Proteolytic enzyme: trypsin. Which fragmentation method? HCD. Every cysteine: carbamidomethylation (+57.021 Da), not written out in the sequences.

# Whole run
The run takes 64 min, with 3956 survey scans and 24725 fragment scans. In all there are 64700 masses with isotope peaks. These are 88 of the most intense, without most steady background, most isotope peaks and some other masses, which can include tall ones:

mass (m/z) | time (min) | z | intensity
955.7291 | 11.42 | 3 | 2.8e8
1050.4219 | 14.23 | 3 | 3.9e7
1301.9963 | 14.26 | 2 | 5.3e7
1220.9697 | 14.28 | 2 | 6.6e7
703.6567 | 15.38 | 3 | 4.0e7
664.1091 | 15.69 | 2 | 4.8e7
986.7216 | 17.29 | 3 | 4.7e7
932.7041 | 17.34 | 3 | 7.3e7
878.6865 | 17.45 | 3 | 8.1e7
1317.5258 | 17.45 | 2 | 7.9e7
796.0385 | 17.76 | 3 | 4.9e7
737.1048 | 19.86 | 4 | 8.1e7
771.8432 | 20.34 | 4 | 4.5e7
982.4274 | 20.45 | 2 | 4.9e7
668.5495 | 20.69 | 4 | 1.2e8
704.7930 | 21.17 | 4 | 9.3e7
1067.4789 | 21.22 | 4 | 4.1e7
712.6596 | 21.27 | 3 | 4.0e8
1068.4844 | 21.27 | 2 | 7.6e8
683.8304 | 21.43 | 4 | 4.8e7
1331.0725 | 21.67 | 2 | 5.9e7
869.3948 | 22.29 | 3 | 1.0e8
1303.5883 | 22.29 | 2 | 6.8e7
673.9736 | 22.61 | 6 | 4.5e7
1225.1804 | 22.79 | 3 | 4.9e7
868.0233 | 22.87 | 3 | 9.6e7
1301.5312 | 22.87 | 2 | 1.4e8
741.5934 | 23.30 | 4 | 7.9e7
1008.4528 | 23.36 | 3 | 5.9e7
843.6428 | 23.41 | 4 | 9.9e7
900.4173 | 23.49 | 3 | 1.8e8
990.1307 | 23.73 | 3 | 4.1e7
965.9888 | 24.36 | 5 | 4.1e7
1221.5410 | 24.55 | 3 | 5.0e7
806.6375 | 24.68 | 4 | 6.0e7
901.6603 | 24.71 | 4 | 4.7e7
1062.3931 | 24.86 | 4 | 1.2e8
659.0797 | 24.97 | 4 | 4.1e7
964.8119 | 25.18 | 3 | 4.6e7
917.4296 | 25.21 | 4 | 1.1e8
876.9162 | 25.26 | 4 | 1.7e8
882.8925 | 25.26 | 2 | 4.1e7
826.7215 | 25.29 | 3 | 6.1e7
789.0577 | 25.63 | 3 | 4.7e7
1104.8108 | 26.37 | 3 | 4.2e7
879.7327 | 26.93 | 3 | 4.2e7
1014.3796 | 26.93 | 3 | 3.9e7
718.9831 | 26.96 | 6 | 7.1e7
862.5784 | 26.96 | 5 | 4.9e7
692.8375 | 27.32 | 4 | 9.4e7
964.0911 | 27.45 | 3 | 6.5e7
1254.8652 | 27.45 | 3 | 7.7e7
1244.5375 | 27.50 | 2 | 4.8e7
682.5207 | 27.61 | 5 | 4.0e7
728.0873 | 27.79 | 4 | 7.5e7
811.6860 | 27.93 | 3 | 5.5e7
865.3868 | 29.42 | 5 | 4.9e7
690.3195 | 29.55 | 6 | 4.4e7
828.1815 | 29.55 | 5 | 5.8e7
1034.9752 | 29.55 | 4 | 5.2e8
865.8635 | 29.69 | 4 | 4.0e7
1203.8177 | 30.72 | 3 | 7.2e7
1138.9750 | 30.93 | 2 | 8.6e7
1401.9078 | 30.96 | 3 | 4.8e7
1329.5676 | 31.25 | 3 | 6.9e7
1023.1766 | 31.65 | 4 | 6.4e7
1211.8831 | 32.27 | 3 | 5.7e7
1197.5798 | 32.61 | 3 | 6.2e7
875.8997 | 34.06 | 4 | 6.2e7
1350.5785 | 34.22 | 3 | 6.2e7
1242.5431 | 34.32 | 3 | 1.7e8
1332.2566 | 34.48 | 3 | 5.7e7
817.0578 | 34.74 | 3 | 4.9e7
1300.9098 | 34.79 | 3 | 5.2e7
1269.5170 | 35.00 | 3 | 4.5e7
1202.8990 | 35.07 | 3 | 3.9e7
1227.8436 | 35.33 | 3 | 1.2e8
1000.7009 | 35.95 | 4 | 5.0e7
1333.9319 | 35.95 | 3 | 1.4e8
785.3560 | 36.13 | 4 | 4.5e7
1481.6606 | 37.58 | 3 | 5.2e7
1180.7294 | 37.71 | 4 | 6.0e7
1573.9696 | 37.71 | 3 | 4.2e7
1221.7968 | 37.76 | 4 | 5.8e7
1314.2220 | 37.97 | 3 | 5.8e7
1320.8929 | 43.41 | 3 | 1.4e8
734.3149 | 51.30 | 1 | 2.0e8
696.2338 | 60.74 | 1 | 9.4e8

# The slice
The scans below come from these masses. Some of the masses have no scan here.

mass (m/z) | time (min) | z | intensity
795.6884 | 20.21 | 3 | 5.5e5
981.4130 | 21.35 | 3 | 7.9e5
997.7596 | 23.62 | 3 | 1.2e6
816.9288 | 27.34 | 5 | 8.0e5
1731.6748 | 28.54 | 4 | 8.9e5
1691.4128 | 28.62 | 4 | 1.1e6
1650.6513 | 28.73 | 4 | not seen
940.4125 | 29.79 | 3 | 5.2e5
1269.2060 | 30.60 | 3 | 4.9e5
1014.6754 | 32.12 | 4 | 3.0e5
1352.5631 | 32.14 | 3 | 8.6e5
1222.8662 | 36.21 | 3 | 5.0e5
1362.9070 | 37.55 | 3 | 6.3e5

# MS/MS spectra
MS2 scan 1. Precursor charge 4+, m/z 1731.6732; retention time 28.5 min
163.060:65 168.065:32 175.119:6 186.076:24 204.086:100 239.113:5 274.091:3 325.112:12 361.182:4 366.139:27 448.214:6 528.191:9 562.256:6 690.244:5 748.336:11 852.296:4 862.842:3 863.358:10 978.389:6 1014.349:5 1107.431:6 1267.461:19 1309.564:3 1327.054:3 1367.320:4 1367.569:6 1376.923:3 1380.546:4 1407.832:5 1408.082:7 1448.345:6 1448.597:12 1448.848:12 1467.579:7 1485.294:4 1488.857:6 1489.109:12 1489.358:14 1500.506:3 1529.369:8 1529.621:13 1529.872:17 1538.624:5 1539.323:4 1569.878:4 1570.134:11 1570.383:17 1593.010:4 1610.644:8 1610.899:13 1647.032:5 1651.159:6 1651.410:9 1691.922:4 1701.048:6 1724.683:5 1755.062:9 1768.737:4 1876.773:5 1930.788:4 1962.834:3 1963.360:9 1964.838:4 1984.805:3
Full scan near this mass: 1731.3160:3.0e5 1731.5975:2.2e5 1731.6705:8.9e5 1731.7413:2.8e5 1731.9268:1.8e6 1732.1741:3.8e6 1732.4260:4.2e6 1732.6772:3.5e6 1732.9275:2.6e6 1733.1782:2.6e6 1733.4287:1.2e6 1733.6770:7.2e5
Candidate: not identified

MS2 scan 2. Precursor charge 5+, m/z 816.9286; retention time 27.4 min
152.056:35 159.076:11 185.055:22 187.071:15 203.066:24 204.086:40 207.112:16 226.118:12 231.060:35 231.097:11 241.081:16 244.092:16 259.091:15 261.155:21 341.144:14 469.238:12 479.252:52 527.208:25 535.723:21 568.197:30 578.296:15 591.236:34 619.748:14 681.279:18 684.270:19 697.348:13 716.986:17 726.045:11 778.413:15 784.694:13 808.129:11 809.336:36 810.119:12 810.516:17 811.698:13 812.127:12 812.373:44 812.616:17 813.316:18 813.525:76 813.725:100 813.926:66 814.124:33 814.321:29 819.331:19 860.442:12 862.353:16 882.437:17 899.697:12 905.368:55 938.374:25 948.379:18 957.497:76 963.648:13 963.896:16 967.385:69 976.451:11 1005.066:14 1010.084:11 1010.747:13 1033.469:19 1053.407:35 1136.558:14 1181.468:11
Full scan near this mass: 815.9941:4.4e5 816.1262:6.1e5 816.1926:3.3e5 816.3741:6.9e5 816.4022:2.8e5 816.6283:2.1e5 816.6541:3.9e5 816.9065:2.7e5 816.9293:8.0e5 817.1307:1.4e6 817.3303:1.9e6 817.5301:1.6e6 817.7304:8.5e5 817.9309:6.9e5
Candidate: DDEAHLQEDQGEEECFHDCSASFEEEPGADKVENK (confidence 90%)
Marked peaks:
* 261.155 = y2 +NK
* 860.442 = y8
* 957.497 = y9 +P
* 479.252 = y9^2
* 819.331 = y21^3
* 862.353 = y22^3 +E
* 905.368 = y23^3 +E
* 948.379 = y24^3 +E
* 967.385 = y25^3 +G
* 1010.084 = y26^3 +Q
* 231.060 = b2 +DD
* 568.197 = b5 +EAH
* 681.279 = b6 +L
* 341.144 = b6^2
* 809.336 = b7 +Q
* 938.374 = b8 +E
* 1053.407 = b9 +D
* 527.208 = b9^2
* 1181.468 = b10 +Q
* 591.236 = b10^2
* 619.748 = b11^2 +G
* 684.270 = b12^2 +E
* 813.316 = b14^2 +EE
* 203.066 = a2
* 813.525 = precursor-17^5
* 159.076 = internal SA
* 187.071 = internal GE
* 226.118 = internal PGA
* 231.097 = internal EE-28
* 241.081 = internal EE-18
* 244.092 = internal DQ
* 259.091 = internal EE
* 469.238 = internal PGADK
* 813.725 = precursor-17^5 isotope
* 813.926 = precursor-17^5 2nd isotope
* 814.124 = precursor-17^5 3rd isotope

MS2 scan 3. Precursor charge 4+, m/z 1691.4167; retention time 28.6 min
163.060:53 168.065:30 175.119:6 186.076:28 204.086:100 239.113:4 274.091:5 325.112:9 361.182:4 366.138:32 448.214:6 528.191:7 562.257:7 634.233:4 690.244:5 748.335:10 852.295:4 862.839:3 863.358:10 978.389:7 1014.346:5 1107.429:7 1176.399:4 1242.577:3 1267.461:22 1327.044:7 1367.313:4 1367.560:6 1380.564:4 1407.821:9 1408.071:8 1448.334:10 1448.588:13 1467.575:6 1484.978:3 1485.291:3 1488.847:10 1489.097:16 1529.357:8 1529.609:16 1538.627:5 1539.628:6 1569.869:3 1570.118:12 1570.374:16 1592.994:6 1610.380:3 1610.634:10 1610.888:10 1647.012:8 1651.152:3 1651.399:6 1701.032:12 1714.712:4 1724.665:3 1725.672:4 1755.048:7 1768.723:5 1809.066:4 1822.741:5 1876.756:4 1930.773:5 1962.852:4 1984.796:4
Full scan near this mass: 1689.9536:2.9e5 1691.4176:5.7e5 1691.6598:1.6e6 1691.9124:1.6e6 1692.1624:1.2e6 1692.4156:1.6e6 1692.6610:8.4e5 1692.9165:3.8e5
Candidate: none found

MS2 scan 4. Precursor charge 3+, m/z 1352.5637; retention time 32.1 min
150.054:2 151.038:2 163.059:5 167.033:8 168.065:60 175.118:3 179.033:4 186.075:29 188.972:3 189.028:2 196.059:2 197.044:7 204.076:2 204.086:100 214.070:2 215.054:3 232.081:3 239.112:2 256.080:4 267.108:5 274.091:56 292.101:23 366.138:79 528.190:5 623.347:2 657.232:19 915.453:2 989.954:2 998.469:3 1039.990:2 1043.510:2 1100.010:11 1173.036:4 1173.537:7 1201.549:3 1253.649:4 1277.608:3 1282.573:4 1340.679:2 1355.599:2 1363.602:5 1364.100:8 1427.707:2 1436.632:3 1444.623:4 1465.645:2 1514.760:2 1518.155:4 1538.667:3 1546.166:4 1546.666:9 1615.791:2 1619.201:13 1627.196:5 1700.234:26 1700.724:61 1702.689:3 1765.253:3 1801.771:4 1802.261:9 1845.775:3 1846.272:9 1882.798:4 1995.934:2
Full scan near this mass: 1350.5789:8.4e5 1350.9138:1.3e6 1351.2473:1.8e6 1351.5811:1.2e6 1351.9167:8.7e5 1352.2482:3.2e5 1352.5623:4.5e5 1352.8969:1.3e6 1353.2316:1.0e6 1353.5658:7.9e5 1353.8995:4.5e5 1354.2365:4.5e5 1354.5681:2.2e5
Candidate: HEN[Glycan:HexNAc4Hex5Fuc1NeuAc1]TSSSPIQYEFSLTR (confidence 90%)
Marked peaks:
* 175.118 = y1 +R
* 623.347 = y5
* 915.453 = y7 +YE
* 1043.510 = y8 +Q
* 1253.649 = y10 +PI
* 1340.679 = y11 +S
* 1427.707 = y12 +S
* 1615.791 = y14 +TS
* 267.108 = b2 +HE
* 239.112 = a2
* 168.065 = oxonium HexNAc-2H2O
* 186.075 = oxonium HexNAc-H2O
* 204.086 = oxonium HexNAc
* 274.091 = oxonium NeuAc-H2O
* 292.101 = oxonium NeuAc
* 366.138 = oxonium HexHexNAc
* 528.190 = oxonium Hex2HexNAc
* 657.232 = oxonium HexHexNAcNeuAc
* 998.469 = Y0^2
* 1100.010 = Y1^2
* 1173.036 = Y1+Fuc^2
* 1201.549 = Y2^2
* 1282.573 = Y3^2
* 1363.602 = Y4^2
* 1444.623 = Y5^2
* 1995.934 = Y0
* 1173.537 = Y1+Fuc^2 isotope
* 1364.100 = Y4^2 isotope

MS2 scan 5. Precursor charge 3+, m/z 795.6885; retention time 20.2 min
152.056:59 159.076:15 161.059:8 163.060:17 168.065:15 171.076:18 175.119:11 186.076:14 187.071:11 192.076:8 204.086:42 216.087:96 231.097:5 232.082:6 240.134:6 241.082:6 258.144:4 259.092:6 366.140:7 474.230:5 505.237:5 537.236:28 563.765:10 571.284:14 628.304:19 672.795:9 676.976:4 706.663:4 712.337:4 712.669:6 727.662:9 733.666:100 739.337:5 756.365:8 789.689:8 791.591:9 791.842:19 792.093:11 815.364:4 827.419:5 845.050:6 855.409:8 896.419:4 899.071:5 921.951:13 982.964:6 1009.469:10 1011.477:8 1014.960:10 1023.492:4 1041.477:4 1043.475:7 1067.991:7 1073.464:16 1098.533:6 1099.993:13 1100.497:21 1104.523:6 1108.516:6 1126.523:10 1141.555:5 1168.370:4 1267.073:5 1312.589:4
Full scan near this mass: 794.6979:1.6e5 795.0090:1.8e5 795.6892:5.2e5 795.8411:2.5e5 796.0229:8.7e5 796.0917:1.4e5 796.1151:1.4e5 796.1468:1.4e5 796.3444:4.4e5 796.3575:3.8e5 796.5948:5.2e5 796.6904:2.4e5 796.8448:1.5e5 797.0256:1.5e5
Candidate: GEP[Oxidation]GP[Oxidation]GGRPGFP[Oxidation]GTP[Oxidation]GM[Oxidation]QGPP[Oxidation]GER (confidence 20%) or GEP[Oxidation]GPGGRP[Oxidation]GFP[Oxidation]GTP[Oxidation]GM[Oxidation]QGPP[Oxidation]GER (confidence 20%)
Positional isomers that this scan does not fully resolve.
Marked peaks, assuming the first:
* 175.119 = y1 +R
* 474.230 = y4 +P[Oxidation]GE
* 571.284 = y5 +P
* 628.304 = y6 +G
* 756.365 = y7 +Q
* 1073.464 = y10 +P[Oxidation]GM[Oxidation]
* 537.236 = y10^2
* 672.795 = y13^2 +P[Oxidation]GT
* 1014.960 = y20^2
* 1043.475 = y21^2 +G
* 1099.993 = y22^2 +P[Oxidation]
* 733.666 = y22^3
* 187.071 = b2 +GE
* 1041.477 = b11
* 1312.589 = b14 +P[Oxidation]GT
* 739.337 = y7-17
* 896.419 = y9-64
* 1009.469 = y10-64
* 505.237 = y10-64^2
* 982.964 = y20-64^2
* 1011.477 = y21-64^2
* 1067.991 = y22-64^2
* 159.076 = a2
* 789.689 = precursor-18^3
* 1100.497 = y22^2 isotope

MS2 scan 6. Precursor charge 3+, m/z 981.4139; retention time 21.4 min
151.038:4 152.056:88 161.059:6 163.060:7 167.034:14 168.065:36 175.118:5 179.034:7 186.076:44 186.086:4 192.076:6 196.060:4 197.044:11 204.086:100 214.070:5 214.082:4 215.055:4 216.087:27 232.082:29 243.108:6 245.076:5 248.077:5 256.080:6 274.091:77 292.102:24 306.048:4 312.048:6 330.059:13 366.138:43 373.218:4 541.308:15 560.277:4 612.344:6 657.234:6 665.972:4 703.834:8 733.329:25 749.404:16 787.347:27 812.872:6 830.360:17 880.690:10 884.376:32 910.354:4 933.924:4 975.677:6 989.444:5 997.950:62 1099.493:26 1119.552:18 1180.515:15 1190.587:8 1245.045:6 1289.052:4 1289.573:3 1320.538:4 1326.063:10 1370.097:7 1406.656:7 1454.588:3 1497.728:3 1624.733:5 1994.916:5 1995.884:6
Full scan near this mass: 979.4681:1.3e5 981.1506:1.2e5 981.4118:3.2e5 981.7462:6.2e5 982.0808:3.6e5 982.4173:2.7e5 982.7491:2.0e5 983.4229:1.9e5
Candidate: GAGGQSMSEAPTGDHAPAPTR, carrying O-linked sugar of composition HexNAc1Hex1NeuAc2 (+947.323 Da) at an undetermined site (confidence 90%)
Marked peaks:
* 175.118 = y1 +R
* 373.218 = y3 +PT
* 541.308 = y5 +PA
* 612.344 = y6 +A
* 749.404 = y7 +H
* 1119.552 = y11
* 560.277 = y11^2
* 1190.587 = y12 +A
* 1406.656 = y14 +SE
* 703.834 = y14^2
* 1624.733 = y16 +SM
* 812.872 = y16^2
* 933.924 = y19^2 +GGQ
* 186.086 = b3 +GAG
* 243.108 = b4 +G
* 1454.588 = b16
* 168.065 = oxonium HexNAc-2H2O
* 186.076 = oxonium HexNAc-H2O
* 204.086 = oxonium HexNAc
* 274.091 = oxonium NeuAc-H2O
* 292.102 = oxonium NeuAc
* 366.138 = oxonium HexHexNAc
* 657.234 = oxonium HexHexNAcNeuAc
* 733.329 = Y1^3
* 997.950 = Y0^2
* 1099.493 = Y1^2

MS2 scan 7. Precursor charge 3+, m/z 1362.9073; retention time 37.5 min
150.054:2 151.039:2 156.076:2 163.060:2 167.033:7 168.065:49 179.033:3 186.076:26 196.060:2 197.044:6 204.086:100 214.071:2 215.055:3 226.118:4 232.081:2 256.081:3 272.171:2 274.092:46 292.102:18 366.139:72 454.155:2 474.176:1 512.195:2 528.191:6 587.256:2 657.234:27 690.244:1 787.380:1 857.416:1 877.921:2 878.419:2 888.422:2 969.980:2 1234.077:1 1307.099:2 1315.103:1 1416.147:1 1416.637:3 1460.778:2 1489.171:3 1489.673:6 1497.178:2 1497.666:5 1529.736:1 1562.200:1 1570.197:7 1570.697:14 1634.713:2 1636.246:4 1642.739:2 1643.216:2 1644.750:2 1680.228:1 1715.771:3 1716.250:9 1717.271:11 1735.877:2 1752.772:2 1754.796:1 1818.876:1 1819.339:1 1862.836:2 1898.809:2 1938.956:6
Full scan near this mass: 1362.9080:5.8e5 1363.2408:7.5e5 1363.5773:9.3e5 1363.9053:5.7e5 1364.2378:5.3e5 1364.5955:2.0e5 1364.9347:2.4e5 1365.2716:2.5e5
Candidate: ALPQPQN[Glycan:HexNAc4Hex5Fuc1NeuAc2]VTSLLGCTH (confidence 90%)
Marked peaks:
* 156.076 = y1 +H
* 474.176 = y4 +GCT
* 587.256 = y5 +L
* 787.380 = y7 +SL
* 888.422 = y8 +T
* 168.065 = oxonium HexNAc-2H2O
* 186.076 = oxonium HexNAc-H2O
* 204.086 = oxonium HexNAc
* 274.092 = oxonium NeuAc-H2O
* 292.102 = oxonium NeuAc
* 366.139 = oxonium HexHexNAc
* 512.195 = oxonium HexHexNAcFuc
* 528.191 = oxonium Hex2HexNAc
* 657.234 = oxonium HexHexNAcNeuAc
* 969.980 = Y1^2
* 1735.877 = Y0
* 1938.956 = Y1
* 226.118 = internal PQ

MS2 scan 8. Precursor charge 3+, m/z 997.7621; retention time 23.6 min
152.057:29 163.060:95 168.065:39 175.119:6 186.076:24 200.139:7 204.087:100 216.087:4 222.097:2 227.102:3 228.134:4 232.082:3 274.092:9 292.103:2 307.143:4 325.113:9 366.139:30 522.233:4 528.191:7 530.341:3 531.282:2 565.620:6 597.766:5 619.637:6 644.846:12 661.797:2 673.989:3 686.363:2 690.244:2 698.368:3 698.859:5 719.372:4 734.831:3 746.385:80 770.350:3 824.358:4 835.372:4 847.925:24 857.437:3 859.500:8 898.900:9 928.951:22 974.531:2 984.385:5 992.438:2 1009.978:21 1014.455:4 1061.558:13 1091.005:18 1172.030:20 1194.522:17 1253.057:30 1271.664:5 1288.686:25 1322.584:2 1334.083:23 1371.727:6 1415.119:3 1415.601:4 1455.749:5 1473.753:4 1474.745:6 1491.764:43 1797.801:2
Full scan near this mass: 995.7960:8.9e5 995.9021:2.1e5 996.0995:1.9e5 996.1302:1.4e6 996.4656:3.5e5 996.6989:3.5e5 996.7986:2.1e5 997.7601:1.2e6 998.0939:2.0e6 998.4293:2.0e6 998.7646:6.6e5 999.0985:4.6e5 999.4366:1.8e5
Candidate: NISDISENLKR carrying about 1703 Da of N-glycan of unsettled composition (confidence 90%)
Marked peaks:
* 175.119 = y1 +R
* 530.341 = y4 +NLK
* 859.500 = y7 +ISE
* 974.531 = y8 +D
* 1061.558 = y9 +S
* 531.282 = y9^2
* 228.134 = b2 +NI
* 200.139 = a2
* 168.065 = oxonium HexNAc-2H2O
* 186.076 = oxonium HexNAc-H2O
* 204.087 = oxonium HexNAc
* 366.139 = oxonium HexHexNAc
* 528.191 = oxonium Hex2HexNAc
* 565.620 = Y2^3
* 619.637 = Y3^3
* 644.846 = Y0^2
* 746.385 = Y1^2
* 847.925 = Y2^2
* 928.951 = Y3^2
* 1009.978 = Y4^2
* 1091.005 = Y5^2
* 1288.686 = Y0
* 1491.764 = Y1

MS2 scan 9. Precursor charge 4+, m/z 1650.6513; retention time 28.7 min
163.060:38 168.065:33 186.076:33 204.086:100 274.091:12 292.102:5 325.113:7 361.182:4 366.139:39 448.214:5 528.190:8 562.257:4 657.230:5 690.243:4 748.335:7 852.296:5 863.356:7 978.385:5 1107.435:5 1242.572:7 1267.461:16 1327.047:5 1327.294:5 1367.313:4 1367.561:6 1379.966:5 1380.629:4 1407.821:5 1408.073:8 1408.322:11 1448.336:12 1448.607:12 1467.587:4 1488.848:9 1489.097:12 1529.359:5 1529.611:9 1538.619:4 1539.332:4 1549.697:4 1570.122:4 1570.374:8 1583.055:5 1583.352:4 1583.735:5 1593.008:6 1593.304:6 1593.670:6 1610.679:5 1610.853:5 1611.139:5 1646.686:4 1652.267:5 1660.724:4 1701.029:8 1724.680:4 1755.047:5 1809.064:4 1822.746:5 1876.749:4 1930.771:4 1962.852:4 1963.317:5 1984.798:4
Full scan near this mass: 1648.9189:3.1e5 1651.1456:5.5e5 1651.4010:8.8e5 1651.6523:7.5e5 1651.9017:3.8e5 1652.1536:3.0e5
Candidate: unknown

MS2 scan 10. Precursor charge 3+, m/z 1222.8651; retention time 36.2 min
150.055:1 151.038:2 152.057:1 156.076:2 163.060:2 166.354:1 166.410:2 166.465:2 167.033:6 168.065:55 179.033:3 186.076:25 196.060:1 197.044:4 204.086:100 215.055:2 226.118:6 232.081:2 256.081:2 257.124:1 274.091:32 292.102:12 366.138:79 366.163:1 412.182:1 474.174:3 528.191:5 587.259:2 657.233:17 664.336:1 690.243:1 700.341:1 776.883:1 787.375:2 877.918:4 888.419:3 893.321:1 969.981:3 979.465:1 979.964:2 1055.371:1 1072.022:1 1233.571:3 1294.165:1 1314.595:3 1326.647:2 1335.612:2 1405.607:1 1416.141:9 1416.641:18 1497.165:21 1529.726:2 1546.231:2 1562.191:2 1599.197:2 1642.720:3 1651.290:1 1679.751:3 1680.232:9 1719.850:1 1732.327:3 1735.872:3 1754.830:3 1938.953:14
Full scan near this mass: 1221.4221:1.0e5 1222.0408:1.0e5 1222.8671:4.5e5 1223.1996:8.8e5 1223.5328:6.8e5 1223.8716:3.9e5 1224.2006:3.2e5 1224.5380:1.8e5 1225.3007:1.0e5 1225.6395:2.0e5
Candidate: ALPQPQNVTSLLGCTH plus an N-glycan near 1931 Da; its composition is open (confidence 90%)
Marked peaks:
* 156.076 = y1 +H
* 257.124 = y2 +T
* 474.174 = y4 +GC
* 587.259 = y5 +L
* 700.341 = y6 +L
* 787.375 = y7 +S
* 888.419 = y8 +T
* 1326.647 = y12
* 168.065 = oxonium HexNAc-2H2O
* 186.076 = oxonium HexNAc-H2O
* 204.086 = oxonium HexNAc
* 366.138 = oxonium HexHexNAc
* 528.191 = oxonium Hex2HexNAc
* 969.981 = Y1^2
* 1233.571 = Y4^2
* 1314.595 = Y5^2
* 1735.872 = Y0
* 1938.953 = Y1
* 226.118 = internal PQ
* 664.336 = internal PQPQNV

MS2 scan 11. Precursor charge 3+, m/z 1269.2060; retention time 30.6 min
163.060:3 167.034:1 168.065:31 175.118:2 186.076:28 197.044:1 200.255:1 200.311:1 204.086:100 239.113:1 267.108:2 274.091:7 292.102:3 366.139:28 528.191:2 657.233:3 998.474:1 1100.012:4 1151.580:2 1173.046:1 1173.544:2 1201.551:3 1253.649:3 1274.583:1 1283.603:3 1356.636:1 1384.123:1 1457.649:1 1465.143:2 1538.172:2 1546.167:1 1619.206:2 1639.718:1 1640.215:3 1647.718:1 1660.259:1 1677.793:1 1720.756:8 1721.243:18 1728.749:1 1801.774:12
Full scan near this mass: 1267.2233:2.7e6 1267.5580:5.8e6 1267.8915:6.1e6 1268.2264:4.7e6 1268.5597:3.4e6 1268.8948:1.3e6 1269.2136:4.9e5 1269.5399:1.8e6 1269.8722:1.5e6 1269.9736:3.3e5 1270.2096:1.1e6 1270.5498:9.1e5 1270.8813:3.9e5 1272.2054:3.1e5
Candidate: HENTSSSPIQYEFSLTR with an N-glycan of about 1810 Da, composition not settled (confidence 90%)
Marked peaks:
* 175.118 = y1 +R
* 1253.649 = y10
* 267.108 = b2 +HE
* 1720.756 = b15
* 239.113 = a2
* 168.065 = oxonium HexNAc-2H2O
* 186.076 = oxonium HexNAc-H2O
* 204.086 = oxonium HexNAc
* 366.139 = oxonium HexHexNAc
* 528.191 = oxonium Hex2HexNAc
* 998.474 = Y0^2
* 1100.012 = Y1^2
* 1173.046 = Y1+Fuc^2
* 1201.551 = Y2^2
* 1274.583 = Y2+Fuc^2
* 1173.544 = Y1+Fuc^2 isotope

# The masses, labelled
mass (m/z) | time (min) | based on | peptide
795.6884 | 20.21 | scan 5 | GEP[Oxidation]GP[Oxidation]GGRPGFP[Oxidation]GTP[Oxidation]GM[Oxidation]QGPP[Oxidation]GER (only a guess)
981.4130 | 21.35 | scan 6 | GAGGQSMSEAPTGDHAPAPTR + O-linked sugar of composition HexNAc1Hex1NeuAc2 (+947.323 Da) (site open)
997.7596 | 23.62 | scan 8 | NISDISENLKR plus an N-glycan near 1703 Da; its composition is open
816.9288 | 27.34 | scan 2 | DDEAHLQEDQGEEECFHDCSASFEEEPGADKVENK
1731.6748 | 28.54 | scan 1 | unknown
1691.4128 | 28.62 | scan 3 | unknown
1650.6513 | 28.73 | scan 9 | unknown
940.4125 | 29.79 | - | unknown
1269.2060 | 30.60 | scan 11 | HENTSSSPIQYEFSLTR carrying about 1810 Da of N-glycan of unsettled composition
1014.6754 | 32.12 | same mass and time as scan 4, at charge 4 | HEN[Glycan:HexNAc4Hex5Fuc1NeuAc1]TSSSPIQYEFSLTR
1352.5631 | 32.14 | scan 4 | HEN[Glycan:HexNAc4Hex5Fuc1NeuAc1]TSSSPIQYEFSLTR
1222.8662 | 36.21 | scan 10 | ALPQPQNVTSLLGCTH plus an N-glycan near 1931 Da; its composition is open
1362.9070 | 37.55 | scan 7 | ALPQPQN[Glycan:HexNAc4Hex5Fuc1NeuAc2]VTSLLGCTH